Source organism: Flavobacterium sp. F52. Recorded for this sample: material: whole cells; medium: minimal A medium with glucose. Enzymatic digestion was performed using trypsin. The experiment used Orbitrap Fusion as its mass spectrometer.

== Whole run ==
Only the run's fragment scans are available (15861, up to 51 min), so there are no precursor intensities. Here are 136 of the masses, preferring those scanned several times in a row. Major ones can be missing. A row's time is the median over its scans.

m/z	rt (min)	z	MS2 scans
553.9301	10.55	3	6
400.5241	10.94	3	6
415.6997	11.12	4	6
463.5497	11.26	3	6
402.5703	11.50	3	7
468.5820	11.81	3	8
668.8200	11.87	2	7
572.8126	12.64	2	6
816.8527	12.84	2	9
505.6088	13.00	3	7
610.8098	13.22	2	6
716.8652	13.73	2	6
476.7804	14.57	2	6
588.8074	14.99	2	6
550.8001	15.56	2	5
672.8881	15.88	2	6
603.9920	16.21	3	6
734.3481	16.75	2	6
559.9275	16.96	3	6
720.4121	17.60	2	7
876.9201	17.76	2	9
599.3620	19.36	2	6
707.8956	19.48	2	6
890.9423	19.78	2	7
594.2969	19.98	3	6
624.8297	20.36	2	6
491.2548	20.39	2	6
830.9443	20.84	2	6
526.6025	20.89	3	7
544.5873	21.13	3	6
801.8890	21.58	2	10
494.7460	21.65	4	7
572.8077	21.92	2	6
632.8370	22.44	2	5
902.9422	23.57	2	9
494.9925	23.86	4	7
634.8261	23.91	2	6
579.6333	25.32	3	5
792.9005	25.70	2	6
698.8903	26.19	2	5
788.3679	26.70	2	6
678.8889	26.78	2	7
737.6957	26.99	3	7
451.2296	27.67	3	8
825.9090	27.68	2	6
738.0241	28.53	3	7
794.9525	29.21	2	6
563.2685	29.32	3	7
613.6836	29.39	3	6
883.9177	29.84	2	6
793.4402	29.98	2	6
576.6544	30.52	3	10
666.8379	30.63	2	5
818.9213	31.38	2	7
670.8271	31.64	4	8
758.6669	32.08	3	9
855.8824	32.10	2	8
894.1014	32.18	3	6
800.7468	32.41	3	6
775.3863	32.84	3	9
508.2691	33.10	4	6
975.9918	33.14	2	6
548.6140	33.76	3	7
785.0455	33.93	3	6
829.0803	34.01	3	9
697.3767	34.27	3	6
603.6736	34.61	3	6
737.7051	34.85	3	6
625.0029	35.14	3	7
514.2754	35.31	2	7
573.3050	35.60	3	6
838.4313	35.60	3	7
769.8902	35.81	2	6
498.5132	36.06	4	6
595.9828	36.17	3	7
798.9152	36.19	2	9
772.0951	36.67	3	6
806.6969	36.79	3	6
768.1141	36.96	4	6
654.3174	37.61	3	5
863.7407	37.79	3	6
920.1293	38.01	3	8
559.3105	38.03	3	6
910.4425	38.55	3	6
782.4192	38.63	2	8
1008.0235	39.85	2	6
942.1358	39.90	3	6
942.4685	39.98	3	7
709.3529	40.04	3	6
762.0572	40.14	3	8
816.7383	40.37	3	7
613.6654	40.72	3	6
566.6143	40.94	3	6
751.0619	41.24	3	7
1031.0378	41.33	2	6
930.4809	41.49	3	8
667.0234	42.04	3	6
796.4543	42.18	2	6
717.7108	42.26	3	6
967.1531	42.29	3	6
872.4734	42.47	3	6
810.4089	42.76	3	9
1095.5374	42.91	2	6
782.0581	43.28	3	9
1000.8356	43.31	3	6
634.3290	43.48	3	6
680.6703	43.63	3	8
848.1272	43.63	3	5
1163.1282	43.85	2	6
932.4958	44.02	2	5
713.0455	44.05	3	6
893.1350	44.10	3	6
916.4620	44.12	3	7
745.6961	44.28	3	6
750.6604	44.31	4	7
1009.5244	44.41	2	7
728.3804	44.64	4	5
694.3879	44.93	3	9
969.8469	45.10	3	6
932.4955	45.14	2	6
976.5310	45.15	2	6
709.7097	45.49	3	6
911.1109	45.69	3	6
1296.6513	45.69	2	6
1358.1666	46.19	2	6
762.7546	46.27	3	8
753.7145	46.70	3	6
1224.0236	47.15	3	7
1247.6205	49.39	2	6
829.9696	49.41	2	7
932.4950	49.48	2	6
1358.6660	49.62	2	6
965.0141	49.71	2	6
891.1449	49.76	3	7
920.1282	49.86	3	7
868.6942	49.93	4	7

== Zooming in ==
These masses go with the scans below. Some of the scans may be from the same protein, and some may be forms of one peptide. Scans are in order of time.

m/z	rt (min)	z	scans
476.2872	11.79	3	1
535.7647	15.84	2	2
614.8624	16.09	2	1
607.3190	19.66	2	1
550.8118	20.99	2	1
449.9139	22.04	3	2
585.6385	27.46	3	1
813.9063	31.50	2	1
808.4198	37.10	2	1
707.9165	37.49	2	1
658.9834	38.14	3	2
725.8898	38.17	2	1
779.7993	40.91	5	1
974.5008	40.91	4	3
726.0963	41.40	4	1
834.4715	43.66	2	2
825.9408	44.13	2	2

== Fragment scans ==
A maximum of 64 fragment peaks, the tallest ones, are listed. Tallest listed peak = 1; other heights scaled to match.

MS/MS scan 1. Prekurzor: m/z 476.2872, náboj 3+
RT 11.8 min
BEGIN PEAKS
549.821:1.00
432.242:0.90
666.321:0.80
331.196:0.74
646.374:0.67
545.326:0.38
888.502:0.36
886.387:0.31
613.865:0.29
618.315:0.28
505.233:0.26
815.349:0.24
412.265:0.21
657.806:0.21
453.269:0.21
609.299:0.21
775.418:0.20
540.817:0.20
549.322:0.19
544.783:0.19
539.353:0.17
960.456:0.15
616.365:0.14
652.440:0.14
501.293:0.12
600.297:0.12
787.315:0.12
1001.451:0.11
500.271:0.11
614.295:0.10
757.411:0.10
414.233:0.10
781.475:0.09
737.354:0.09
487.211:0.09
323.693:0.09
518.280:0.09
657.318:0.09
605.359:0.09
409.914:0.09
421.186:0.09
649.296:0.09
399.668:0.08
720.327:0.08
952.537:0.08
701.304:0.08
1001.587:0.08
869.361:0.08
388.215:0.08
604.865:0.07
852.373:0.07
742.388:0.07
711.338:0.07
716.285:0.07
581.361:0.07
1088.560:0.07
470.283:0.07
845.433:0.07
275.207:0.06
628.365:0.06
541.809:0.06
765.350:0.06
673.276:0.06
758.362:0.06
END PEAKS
Candidate: SLKPLLEPHHKK - high
Source protein: Shikimate dehydrogenase (aroE, A0AAC9D067, Flavobacterium anhuiense)
Identified fragments:
275.207 → y2
323.693 → y5^2
388.215 → y6^2
412.265 → y3
453.269 → int(PLLE)
470.283 → precursor-H2O^3
500.271 → int(PHHK)
501.293 → y8^2
539.353 → b5
540.817 → y9-H2O^2
549.322 → y4
549.821 → y9^2
604.865 → y10-H2O^2
605.359 → y10-NH3^2
613.865 → y10^2
646.374 → y5
652.440 → b6
757.411 → y6-H2O
775.418 → y6
781.475 → b7
888.502 → y7
1001.587 → y8

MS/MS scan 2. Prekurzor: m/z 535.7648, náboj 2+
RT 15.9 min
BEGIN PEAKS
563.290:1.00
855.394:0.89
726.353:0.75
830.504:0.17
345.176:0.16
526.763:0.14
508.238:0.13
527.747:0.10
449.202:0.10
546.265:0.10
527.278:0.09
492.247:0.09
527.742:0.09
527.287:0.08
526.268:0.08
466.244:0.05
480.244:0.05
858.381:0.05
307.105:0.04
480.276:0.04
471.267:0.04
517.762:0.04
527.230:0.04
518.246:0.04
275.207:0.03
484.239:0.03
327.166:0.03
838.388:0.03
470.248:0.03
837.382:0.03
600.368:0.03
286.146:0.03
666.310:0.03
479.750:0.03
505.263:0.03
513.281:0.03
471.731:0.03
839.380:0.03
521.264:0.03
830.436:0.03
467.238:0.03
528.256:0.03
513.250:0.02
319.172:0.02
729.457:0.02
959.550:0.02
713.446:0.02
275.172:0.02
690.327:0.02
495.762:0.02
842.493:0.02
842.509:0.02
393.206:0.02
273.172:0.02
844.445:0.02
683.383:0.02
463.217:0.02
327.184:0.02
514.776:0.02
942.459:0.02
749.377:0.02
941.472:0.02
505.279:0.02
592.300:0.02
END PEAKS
Candidate: SKEYPFGSR - high
Source protein: Formimidoylglutamase (hutG_1, A0AAC9CZY2, Flavobacterium anhuiense)
Identified fragments:
319.172 → y3
327.166 → b3-H2O
345.176 → b3
466.244 → y4
480.244 → a4
492.247 → y8^2
508.238 → b4
526.763 → precursor-H2O^2
546.265 → y5-NH3
563.290 → y5
726.353 → y6
837.382 → y7-H2O
838.388 → y7-H2O+i
855.394 → y7

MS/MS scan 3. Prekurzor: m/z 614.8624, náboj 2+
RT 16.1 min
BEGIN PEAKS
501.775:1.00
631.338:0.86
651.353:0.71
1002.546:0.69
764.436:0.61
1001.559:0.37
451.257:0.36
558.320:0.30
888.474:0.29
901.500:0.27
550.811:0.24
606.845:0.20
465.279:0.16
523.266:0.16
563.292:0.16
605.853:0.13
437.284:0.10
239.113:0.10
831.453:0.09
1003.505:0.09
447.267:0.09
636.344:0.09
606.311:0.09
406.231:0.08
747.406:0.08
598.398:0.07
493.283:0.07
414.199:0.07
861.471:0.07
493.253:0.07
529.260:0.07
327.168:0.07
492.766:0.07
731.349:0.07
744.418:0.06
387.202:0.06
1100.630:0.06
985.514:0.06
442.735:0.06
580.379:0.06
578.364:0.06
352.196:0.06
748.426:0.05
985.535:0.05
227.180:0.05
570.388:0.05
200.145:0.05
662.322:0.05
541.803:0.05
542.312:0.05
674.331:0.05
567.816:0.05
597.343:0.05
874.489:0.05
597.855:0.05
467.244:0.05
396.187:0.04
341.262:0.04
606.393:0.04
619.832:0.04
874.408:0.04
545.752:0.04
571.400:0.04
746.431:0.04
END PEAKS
Candidate: IITHISNFRK - high
Source protein: GDP-mannose-dependent alpha-(1-6)-phosphatidylinositol monomannoside mannosyltransferase (pimB_2, A0AAC9GJ04, Flavobacterium anhuiense)
Identified fragments:
227.180 → b2
239.113 → int(TH)
352.196 → int(ITH)
437.284 → a4
442.735 → y7-NH3^2
447.267 → b4-H2O
451.257 → y7^2
465.279 → b4
492.766 → y8-H2O^2
501.775 → y8^2
541.803 → b9^2
558.320 → y9^2
578.364 → b5
605.853 → precursor-H2O^2
651.353 → y5
746.431 → y6-H2O
747.406 → y6-NH3
764.436 → y6
901.500 → y7
985.514 → y8-NH3
1002.546 → y8

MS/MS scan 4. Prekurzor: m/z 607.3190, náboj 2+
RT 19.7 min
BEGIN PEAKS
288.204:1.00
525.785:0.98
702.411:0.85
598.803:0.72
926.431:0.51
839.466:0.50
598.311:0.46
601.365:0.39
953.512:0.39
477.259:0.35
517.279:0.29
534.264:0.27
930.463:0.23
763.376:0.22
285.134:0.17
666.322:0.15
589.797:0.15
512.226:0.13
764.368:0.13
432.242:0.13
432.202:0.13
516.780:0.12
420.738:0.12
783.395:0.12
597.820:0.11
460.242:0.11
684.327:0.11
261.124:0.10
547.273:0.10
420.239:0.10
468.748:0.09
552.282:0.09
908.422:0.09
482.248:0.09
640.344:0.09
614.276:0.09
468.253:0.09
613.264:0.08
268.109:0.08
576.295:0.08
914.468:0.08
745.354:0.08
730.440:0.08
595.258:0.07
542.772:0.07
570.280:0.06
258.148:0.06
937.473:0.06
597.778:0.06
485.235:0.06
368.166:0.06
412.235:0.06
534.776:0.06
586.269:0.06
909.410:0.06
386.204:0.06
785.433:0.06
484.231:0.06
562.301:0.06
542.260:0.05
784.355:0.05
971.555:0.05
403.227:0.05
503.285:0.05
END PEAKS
Candidate: YPNHTVVDLR - high
Source protein: Hydroxymethylbilane synthase (hemC, A0AAC9GHR5, Flavobacterium anhuiense)
Identified fragments:
261.124 → b2
288.204 → y2
386.204 → y3-NH3
403.227 → y3
420.239 → y7^2
468.253 → y8-H2O^2
468.748 → y8-NH3^2
477.259 → y8^2
484.231 → a4
512.226 → b4
516.780 → y9-H2O^2
517.279 → y9-NH3^2
525.785 → y9^2
595.258 → b5-H2O
598.311 → precursor-H2O^2
598.803 → precursor-NH3^2
601.365 → y5
613.264 → b5
702.411 → y6
839.466 → y7
908.422 → b8-H2O
909.410 → b8-NH3
926.431 → b8
953.512 → y8

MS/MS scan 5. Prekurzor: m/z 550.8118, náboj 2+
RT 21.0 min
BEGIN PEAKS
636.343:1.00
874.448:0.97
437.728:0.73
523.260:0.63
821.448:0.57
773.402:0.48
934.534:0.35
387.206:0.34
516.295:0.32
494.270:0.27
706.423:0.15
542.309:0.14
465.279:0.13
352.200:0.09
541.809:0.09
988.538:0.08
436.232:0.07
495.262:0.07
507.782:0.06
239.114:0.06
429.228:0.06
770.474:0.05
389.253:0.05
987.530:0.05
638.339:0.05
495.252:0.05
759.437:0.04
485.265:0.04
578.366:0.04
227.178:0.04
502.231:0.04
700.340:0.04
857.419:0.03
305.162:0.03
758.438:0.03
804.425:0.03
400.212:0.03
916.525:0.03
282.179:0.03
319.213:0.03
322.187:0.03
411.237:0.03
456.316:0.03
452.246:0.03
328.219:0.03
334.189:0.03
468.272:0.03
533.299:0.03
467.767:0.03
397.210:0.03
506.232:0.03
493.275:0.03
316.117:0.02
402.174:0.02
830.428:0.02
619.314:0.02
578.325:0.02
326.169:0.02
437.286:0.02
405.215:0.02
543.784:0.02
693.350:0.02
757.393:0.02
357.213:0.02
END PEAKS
Against scan 3, the neutral mass is about 128.10 Da lighter. Recurring here: scan 3's b2, b4 and b5. Moved by the same mass, divided by the ion's charge: scan 3's y5 to 523.260 (y4 here), y6 to 636.343 (y5 here), y7 to 773.402 (y6 here), y7^2 to 387.206 (y6^2 here), y8 to 874.448 (y7 here).
Candidate: IITHISNFR - high
Source protein: GDP-mannose-dependent alpha-(1-6)-phosphatidylinositol monomannoside mannosyltransferase (pimB_2, A0AAC9GJ04, Flavobacterium anhuiense)
Identified fragments:
227.178 → b2
239.114 → int(TH)
305.162 → y2-NH3
322.187 → y2
328.219 → b3
387.206 → y6^2
436.232 → y3
437.286 → a4
437.728 → y7^2
465.279 → b4
485.265 → y8-H2O^2
494.270 → y8^2
506.232 → y4-NH3
523.260 → y4
541.809 → precursor-H2O^2
578.366 → b5
619.314 → y5-NH3
636.343 → y5
773.402 → y6
857.419 → y7-NH3
874.448 → y7
987.530 → y8

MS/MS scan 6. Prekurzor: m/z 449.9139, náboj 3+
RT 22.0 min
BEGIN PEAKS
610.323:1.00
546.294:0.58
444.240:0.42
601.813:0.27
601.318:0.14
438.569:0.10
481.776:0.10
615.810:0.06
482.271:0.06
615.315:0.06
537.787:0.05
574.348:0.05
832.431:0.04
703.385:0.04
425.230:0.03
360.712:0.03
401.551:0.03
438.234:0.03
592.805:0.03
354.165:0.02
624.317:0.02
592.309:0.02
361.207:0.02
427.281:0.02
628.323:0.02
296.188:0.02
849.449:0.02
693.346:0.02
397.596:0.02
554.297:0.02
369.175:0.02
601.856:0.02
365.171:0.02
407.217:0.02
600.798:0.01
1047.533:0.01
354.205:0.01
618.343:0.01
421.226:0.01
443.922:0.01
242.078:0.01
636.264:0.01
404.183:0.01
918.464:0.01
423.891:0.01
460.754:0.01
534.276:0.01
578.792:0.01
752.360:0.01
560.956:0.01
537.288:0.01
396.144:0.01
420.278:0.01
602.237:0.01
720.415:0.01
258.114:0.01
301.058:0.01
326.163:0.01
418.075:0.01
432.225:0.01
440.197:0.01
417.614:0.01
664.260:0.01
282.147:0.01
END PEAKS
Candidate: KQELEEFIRR - high
Source protein: ATPase components of ABC transporters with duplicated ATPase domains (SAMN02927916_2555, A0ABY0LSH1, Flavobacterium anhuiense)
Identified fragments:
296.188 → y4^2
360.712 → y5^2
369.175 → b3-NH3
407.217 → y9^3
425.230 → y6^2
427.281 → y3-NH3
443.922 → precursor-H2O^3
444.240 → precursor-NH3^3
481.776 → y7^2
537.288 → y8-H2O^2
537.787 → y8-NH3^2
546.294 → y8^2
574.348 → y4-NH3
578.792 → b9-NH3^2
601.318 → y9-H2O^2
601.813 → y9-NH3^2
610.323 → y9^2
628.323 → b5
703.385 → y5-NH3
720.415 → y5
832.431 → y6-NH3
849.449 → y6

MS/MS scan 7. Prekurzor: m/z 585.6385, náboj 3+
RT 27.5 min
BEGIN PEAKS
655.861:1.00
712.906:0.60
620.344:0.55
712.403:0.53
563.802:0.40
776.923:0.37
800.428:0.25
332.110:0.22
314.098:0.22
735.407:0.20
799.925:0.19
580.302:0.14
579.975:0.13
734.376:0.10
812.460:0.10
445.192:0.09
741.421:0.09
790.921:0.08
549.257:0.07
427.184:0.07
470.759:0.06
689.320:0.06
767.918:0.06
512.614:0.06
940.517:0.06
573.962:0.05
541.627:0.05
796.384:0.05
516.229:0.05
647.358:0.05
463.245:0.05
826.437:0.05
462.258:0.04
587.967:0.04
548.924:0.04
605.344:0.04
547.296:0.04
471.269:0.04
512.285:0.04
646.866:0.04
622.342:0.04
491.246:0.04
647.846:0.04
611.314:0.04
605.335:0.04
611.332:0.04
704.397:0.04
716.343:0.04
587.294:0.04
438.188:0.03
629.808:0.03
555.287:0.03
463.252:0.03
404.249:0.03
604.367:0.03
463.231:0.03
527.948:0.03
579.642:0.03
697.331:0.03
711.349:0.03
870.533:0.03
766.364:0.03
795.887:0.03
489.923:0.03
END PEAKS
Candidate: DSELALWQAHTVEKK - high
Source protein: Hydroxymethylbilane synthase (hemC, A0AAC9GHR5, Flavobacterium anhuiense)
Identified fragments:
314.098 → b3-H2O
332.110 → b3
404.249 → y3
427.184 → b4-H2O
445.192 → b4
470.759 → y8^2
516.229 → b5
547.296 → y14^3
555.287 → y9-NH3^2
563.802 → y9^2
579.642 → precursor-H2O^3
604.367 → y5
611.332 → y10-H2O^2
620.344 → y10^2
655.861 → y11^2
712.403 → y12^2
712.906 → y12^2+i
741.421 → y6
767.918 → y13-H2O^2
776.923 → y13^2
795.887 → b14-H2O^2
796.384 → b14-NH3^2
812.460 → y7
940.517 → y8

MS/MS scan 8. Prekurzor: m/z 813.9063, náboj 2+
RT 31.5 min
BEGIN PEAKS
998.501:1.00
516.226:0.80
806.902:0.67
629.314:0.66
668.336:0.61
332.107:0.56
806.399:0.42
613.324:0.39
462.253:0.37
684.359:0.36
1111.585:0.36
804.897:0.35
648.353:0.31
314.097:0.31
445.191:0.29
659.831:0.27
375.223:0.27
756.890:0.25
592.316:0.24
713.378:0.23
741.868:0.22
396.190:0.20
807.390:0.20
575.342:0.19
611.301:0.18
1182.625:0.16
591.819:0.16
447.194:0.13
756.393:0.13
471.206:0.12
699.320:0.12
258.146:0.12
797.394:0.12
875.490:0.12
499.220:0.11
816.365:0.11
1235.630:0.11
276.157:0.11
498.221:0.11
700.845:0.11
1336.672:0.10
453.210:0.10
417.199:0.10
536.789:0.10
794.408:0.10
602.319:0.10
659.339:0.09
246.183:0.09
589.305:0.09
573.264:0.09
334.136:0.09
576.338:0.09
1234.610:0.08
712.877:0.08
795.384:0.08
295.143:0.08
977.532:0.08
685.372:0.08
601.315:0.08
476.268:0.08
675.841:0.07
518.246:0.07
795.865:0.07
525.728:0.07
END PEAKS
Against scan 7, this peptide measures about 128.10 Da lighter. Shared peaks include that scan's b3, b4 and b5. Shifted by that mass, divided by the ion's charge: scan 7's y3 to 276.157 (y2 here), y5 to 476.268 (y4 here), y6 to 613.324 (y5 here), y7 to 684.359 (y6 here), y11^2 to 591.819 (y10^2 here).
Candidate: DSELALWQAHTVEK - high
Source protein: Hydroxymethylbilane synthase (hemC, A0AAC9GHR5, Flavobacterium anhuiense)
Identified fragments:
258.146 → y2-H2O
276.157 → y2
314.097 → b3-H2O
332.107 → b3
375.223 → y3
417.199 → a4
445.191 → b4
476.268 → y4
498.221 → b5-H2O
516.226 → b5
591.819 → y10^2
601.315 → a6
611.301 → b6-H2O
613.324 → y5
629.314 → b6
648.353 → y11^2
684.359 → y6
712.877 → y12^2
756.393 → y13^2
794.408 → y7-H2O
797.394 → b7-H2O
804.897 → precursor-H2O^2
998.501 → y8
1111.585 → y9
1182.625 → y10

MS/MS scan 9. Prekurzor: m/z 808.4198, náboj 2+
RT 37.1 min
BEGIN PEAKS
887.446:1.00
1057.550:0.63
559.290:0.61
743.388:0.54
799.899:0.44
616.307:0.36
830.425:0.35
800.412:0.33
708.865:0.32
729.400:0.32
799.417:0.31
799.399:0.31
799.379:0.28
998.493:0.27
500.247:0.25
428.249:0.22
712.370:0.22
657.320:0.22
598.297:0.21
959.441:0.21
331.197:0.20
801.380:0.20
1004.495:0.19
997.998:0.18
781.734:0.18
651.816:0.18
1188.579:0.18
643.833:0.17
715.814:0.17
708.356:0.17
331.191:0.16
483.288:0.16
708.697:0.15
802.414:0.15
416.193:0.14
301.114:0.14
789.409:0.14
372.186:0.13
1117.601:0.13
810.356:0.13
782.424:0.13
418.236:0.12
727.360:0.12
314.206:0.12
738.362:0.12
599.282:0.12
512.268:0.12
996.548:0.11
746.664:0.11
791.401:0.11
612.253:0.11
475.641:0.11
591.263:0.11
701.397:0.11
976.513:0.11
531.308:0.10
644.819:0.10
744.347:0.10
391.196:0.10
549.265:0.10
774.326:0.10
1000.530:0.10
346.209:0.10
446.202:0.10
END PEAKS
Candidate: SIINMGIGSPDLSPSK - high
Source protein: Aminotransferase (SAMN02927916_4340, A0ABY0M669, Flavobacterium anhuiense)
Identified fragments:
314.206 → b3
331.197 → y3
416.193 → int(INMG)
418.236 → y4
428.249 → b4
531.308 → y5
559.290 → b5
598.297 → b6-H2O
599.282 → b6-NH3
616.307 → b6
651.816 → y13^2
701.397 → a7
708.356 → y14^2
712.370 → b7-NH3
729.400 → b7
743.388 → y7
799.417 → precursor-H2O^2
799.899 → precursor-NH3^2
830.425 → y8
887.446 → y9
1000.530 → y10
1057.550 → y11
1188.579 → y12

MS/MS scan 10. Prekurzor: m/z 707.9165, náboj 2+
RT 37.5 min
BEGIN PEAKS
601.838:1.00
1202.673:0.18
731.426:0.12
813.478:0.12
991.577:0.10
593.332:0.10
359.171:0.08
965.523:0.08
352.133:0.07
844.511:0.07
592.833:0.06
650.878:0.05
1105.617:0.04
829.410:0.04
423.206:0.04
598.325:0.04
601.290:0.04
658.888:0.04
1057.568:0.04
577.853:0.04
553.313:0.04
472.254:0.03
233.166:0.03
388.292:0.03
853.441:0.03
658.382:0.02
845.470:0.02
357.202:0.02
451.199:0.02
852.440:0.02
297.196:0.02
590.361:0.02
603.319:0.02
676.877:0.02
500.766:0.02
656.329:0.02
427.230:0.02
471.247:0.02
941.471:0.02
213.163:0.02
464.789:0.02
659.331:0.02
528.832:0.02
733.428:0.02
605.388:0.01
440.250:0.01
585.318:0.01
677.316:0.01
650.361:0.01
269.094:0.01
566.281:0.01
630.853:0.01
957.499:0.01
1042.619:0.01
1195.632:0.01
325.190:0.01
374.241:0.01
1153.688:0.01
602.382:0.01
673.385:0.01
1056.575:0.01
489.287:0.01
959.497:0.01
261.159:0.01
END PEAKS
Candidate: VIPNFIELDKVK - high
Source protein: GDP-mannose-dependent alpha-(1-6)-phosphatidylinositol monomannoside mannosyltransferase (pimB_2, A0AAC9GJ04, Flavobacterium anhuiense)
Identified fragments:
261.159 → int(FI)
359.171 → int(PNF)
472.254 → int(IPNF)
553.313 → y9^2
592.833 → y10-H2O^2
593.332 → y10-NH3^2
601.838 → y10^2
602.382 → y5
658.382 → y11^2
731.426 → y6
844.511 → y7
991.577 → y8
1105.617 → y9
1202.673 → y10
Likely interfering peptide: YGMVIDFSDLKK/2 at m/z 708.36, with b3 352.133, y3 388.292, b4 451.199, y7 852.440, y8 965.523, y10 1195.632

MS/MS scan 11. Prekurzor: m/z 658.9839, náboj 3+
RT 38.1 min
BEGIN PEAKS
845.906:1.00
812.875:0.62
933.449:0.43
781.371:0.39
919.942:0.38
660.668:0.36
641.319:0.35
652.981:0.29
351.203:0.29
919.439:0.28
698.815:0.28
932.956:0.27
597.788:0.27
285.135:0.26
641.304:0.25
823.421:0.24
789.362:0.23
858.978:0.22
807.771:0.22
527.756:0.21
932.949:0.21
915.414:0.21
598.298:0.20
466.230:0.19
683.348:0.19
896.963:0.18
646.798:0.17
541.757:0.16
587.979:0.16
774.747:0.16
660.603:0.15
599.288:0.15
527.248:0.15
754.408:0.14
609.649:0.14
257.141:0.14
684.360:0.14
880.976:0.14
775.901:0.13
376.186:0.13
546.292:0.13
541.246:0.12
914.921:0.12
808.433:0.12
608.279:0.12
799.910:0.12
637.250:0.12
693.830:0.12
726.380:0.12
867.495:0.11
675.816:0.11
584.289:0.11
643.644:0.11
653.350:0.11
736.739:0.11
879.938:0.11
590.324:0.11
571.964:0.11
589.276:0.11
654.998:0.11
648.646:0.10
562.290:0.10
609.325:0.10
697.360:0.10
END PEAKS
Candidate: HFLDAVC[+57.0215]THISDIDFGK - high
Source protein: ATPase components of ABC transporters with duplicated ATPase domains (SAMN02927916_2555, A0ABY0LSH1, Flavobacterium anhuiense)
Identified fragments:
257.141 → a2
285.135 → b2
351.203 → y3
376.186 → int(FLD)
466.230 → y4
541.246 → b9^2
562.290 → y5-NH3
584.289 → b5
597.788 → b10^2
641.304 → b11^2
646.798 → y11^2
652.981 → precursor-H2O^3
683.348 → b6
698.815 → b12^2
781.371 → y7
789.362 → y14^2
812.875 → b14^2
845.906 → y15^2
914.921 → b16^2
919.439 → y16^2
919.942 → y16^2+i

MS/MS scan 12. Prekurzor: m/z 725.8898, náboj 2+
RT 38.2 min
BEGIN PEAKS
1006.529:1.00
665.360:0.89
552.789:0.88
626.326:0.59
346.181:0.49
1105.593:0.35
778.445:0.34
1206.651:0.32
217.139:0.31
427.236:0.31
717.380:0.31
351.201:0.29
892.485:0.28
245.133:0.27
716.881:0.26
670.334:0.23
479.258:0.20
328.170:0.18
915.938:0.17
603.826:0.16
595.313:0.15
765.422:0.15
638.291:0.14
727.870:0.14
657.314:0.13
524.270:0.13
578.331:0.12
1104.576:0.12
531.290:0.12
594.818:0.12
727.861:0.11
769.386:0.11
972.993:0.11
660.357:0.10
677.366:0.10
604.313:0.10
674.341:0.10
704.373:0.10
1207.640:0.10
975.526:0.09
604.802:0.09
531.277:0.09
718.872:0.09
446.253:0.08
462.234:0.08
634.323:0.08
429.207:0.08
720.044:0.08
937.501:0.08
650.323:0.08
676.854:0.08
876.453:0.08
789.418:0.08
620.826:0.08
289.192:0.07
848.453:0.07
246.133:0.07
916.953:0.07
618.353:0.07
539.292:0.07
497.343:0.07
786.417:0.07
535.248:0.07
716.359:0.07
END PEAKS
Candidate: MLTVNNLSVQFGK - high
Source protein: ATPase components of ABC transporters with duplicated ATPase domains (SAMN02927916_2555, A0ABY0LSH1, Flavobacterium anhuiense)
Identified fragments:
217.139 → a2
245.133 → b2
328.170 → b3-H2O
346.181 → b3
351.201 → y3
427.236 → b4-H2O
429.207 → int(TVNN)
462.234 → y4-NH3
479.258 → y4
578.331 → y5
594.818 → y11-H2O^2
595.313 → y11-NH3^2
603.826 → y11^2
660.357 → y12^2
665.360 → y6
716.881 → precursor-H2O^2
717.380 → precursor-NH3^2
769.386 → b7-NH3
778.445 → y7
786.417 → b7
892.485 → y8
1006.529 → y9
1105.593 → y10
1206.651 → y11

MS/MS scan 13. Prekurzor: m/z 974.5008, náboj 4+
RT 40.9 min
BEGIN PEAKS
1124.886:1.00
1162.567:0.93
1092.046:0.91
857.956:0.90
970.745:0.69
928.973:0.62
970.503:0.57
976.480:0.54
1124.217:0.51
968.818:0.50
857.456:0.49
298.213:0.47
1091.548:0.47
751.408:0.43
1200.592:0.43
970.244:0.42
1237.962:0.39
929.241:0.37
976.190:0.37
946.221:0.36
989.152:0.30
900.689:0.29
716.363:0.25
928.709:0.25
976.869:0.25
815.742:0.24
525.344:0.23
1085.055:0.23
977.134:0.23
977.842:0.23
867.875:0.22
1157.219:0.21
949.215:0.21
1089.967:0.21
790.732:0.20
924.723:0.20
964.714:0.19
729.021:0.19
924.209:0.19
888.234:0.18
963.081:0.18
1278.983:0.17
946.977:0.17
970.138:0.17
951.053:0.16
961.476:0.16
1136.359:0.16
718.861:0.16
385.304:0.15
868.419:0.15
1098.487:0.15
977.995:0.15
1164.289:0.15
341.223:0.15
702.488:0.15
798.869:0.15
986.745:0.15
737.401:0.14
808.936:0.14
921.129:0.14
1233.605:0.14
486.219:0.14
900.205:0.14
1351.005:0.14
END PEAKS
Candidate: LALLNPNVHYHEVNVPEYPLFHYQPYELALSSK - low
Source protein: GDP-mannose-dependent alpha-(1-6)-phosphatidylinositol monomannoside mannosyltransferase (pimB_2, A0AAC9GJ04, Flavobacterium anhuiense), if the peptide is right
Identified fragments:
298.213 → b3
525.344 → b5
857.456 → b15^2
857.956 → b15^2+i
900.205 → y30^4
970.244 → precursor-NH3^4
970.503 → b17^2
1091.548 → y18^2
1092.046 → b19-NH3^2
1124.217 → y28^3

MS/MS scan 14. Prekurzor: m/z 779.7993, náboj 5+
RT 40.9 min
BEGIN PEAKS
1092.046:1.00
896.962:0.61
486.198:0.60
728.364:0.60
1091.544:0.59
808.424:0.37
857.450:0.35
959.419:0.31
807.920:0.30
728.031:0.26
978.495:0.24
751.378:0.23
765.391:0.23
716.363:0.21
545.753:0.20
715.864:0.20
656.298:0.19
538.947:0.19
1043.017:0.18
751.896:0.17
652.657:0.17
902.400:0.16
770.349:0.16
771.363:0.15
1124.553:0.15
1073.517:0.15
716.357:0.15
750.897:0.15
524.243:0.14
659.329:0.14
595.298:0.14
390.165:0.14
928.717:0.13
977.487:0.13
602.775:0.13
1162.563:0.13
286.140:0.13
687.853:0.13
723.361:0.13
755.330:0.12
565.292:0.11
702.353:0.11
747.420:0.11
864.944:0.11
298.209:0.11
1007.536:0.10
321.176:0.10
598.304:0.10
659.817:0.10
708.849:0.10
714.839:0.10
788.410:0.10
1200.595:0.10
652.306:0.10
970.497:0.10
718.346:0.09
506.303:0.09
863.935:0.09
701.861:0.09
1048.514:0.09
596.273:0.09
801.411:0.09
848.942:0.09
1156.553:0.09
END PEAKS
Candidate: LALLNPNVHYHEVNVPEYPLFHYQPYELALSSK - fairly high
Source protein: GDP-mannose-dependent alpha-(1-6)-phosphatidylinositol monomannoside mannosyltransferase (pimB_2, A0AAC9GJ04, Flavobacterium anhuiense)
Identified fragments:
298.209 → b3
321.176 → y3
390.165 → int(PEY)
538.947 → b14^3
598.304 → y15^3
652.657 → y16^3
728.031 → y18^3
728.364 → y18^3+i
747.420 → y7
750.897 → b13^2
807.920 → b14^2
808.424 → b14^2+i
848.942 → b15-NH3^2
857.450 → b15^2
896.962 → y15^2
970.497 → b17^2
978.495 → y16^2
1007.536 → y9
1043.017 → y17^2
1091.544 → y18^2
1092.046 → b19-NH3^2

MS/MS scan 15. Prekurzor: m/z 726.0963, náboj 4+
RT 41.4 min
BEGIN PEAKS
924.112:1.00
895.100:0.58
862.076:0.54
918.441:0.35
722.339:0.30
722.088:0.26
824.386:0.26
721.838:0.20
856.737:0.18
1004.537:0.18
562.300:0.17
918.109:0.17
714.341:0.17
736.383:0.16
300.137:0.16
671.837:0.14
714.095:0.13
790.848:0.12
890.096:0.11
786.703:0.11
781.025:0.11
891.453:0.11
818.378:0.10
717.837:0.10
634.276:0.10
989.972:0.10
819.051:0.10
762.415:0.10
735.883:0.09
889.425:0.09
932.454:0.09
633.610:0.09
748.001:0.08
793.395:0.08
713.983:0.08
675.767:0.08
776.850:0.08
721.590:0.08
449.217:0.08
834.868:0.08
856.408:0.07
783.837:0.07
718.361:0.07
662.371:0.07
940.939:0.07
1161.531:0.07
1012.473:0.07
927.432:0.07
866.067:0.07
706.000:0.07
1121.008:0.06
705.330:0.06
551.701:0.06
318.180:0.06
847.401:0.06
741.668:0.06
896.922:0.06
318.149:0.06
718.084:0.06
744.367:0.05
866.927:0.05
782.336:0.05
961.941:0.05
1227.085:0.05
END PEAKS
Candidate: MSVLNQNHNMFDEHTVLETVLMGNK - high
Source protein: ATPase components of ABC transporters with duplicated ATPase domains (SAMN02927916_2555, A0ABY0LSH1, Flavobacterium anhuiense)
Identified fragments:
300.137 → b3-H2O
318.149 → b3
318.180 → y3
449.217 → y4
562.300 → y5
662.371 → y12-H2O^2
713.983 → b18^3
721.590 → precursor-H2O^4
721.838 → precursor-NH3^4
722.088 → precursor-NH3^4+i
722.339 → precursor-NH3^4+2i
735.883 → y13^2
762.415 → y7
793.395 → y14^2
818.378 → b21^3
824.386 → y21^3
862.076 → b22^3
866.927 → y15^2
891.453 → y8
895.100 → y23^3
924.112 → y24^3
932.454 → y16^2
1004.537 → y9
1121.008 → b19^2
1161.531 → b20-H2O^2
1227.085 → b21^2

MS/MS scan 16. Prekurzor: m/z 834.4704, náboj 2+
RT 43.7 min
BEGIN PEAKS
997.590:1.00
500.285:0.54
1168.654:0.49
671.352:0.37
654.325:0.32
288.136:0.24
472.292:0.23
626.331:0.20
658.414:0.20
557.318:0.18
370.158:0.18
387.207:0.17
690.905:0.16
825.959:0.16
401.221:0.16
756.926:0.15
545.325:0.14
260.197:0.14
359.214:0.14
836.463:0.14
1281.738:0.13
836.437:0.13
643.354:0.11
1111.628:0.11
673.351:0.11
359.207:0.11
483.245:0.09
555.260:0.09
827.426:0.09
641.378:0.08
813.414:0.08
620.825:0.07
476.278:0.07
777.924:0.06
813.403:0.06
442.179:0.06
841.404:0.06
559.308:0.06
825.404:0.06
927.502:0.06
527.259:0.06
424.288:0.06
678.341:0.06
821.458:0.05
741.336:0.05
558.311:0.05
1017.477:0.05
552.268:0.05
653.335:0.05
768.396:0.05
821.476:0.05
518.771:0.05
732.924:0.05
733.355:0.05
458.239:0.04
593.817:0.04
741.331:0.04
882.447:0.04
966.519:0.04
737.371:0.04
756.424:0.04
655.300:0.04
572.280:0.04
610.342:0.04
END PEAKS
Candidate: VGMVLGNPEIIDAVLK - high
Source protein: Aminotransferase (SAMN02927916_4340, A0ABY0M669, Flavobacterium anhuiense)
Identified fragments:
260.197 → y2
288.136 → b3
359.207 → a4
387.207 → b4
401.221 → int(GMVL)
472.292 → a5
500.285 → b5
545.325 → y5
557.318 → b6
641.378 → y12^2
643.354 → a7
653.335 → b7-H2O
654.325 → b7-NH3
658.414 → y6
671.352 → b7
690.905 → y13^2
756.424 → y14^2
768.396 → b8
825.959 → precursor-NH3^2
997.590 → y9
1111.628 → y10
1168.654 → y11
1281.738 → y12

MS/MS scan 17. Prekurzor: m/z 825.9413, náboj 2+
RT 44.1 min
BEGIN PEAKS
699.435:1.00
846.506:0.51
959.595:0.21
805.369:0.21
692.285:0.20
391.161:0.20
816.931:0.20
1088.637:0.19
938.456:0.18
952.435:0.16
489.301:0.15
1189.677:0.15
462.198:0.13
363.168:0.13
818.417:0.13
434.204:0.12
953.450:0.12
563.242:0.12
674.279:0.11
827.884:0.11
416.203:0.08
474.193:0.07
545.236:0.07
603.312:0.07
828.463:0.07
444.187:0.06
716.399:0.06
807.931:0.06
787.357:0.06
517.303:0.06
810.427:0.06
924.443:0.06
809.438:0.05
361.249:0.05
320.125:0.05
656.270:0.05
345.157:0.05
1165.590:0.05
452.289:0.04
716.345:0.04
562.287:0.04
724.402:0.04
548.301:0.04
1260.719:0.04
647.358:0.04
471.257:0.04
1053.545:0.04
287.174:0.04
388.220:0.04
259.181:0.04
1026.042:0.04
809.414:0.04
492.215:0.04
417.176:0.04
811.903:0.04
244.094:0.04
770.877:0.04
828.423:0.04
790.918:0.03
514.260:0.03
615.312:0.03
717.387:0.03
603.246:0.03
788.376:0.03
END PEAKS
Candidate: AN[+0.9840]GFATEIFPIGALTK - fairly high
Identified fragments:
244.094 → b3
320.125 → int(N[+0.9840]GF)
361.249 → y3
363.168 → a4
391.161 → b4
434.204 → a5
444.187 → b5-H2O
462.198 → b5
489.301 → y5
545.236 → b6-H2O
563.242 → b6
674.279 → b7-H2O
692.285 → b7
699.435 → y7
724.402 → y14-NH3^2
787.357 → b8-H2O
805.369 → b8
816.931 → precursor-H2O^2
846.506 → y8
924.443 → a9
952.435 → b9
959.595 → y9
1088.637 → y10
1189.677 → y11
1260.719 → y12

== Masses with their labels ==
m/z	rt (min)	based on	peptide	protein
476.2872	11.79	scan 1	SLKPLLEPHHKK	aroE
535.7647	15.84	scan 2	SKEYPFGSR	Formimidoylglutamase (A0AAC9CZY2)
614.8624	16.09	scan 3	IITHISNFRK	GDP-mannose-dependent alpha-(1-6)-phosphatidylinositol monomannoside mannosyltransferase (A0AAC9GJ04)
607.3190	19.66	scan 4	YPNHTVVDLR	hemC
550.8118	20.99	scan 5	IITHISNFR	GDP-mannose-dependent alpha-(1-6)-phosphatidylinositol monomannoside mannosyltransferase (A0AAC9GJ04)
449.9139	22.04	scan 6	KQELEEFIRR	ATPase components of ABC transporters with duplicated ATPase domains (A0ABY0LSH1)
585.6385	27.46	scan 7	DSELALWQAHTVEKK	hemC
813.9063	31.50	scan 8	DSELALWQAHTVEK	hemC
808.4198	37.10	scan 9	SIINMGIGSPDLSPSK	Aminotransferase (A0ABY0M669)
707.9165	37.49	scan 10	VIPNFIELDKVK	GDP-mannose-dependent alpha-(1-6)-phosphatidylinositol monomannoside mannosyltransferase (A0AAC9GJ04)
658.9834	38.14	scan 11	HFLDAVC[+57.0215]THISDIDFGK	ATPase components of ABC transporters with duplicated ATPase domains (A0ABY0LSH1)
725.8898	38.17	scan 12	MLTVNNLSVQFGK	ATPase components of ABC transporters with duplicated ATPase domains (A0ABY0LSH1)
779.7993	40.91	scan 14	LALLNPNVHYHEVNVPEYPLFHYQPYELALSSK	GDP-mannose-dependent alpha-(1-6)-phosphatidylinositol monomannoside mannosyltransferase (A0AAC9GJ04)
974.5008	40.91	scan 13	LALLNPNVHYHEVNVPEYPLFHYQPYELALSSK (uncertain)	GDP-mannose-dependent alpha-(1-6)-phosphatidylinositol monomannoside mannosyltransferase (A0AAC9GJ04), if the peptide is right
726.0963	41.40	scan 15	MSVLNQNHNMFDEHTVLETVLMGNK	ATPase components of ABC transporters with duplicated ATPase domains (A0ABY0LSH1)
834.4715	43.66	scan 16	VGMVLGNPEIIDAVLK	Aminotransferase (A0ABY0M669)
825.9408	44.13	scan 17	AN[+0.9840]GFATEIFPIGALTK	-

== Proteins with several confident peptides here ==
- Scans 3, 5, 10 and 14: 4 peptides of GDP-mannose-dependent alpha-(1-6)-phosphatidylinositol monomannoside mannosyltransferase (pimB_2, A0AAC9GJ04, Flavobacterium anhuiense). These scans cover residues 43-75, 171-182 and 201-210 of its 381 residues. Scan 13 may belong here too.
- Scans 4, 7 and 8: 3 peptides of Hydroxymethylbilane synthase (hemC, A0AAC9GHR5, Flavobacterium anhuiense). These scans cover residues 12-26 and 135-144 of its 307 residues.
- Scans 6, 11, 12 and 15: 4 peptides of ATPase components of ABC transporters with duplicated ATPase domains (SAMN02927916_2555, A0ABY0LSH1, Flavobacterium anhuiense). These scans cover residues 1-13, 66-90, 211-227 and 260-269 of its 539 residues.
- Scans 9 and 16: 2 peptides of Aminotransferase (SAMN02927916_4340, A0ABY0M669, Flavobacterium anhuiense). These scans cover residues 32-47 and 246-261 of its 381 residues.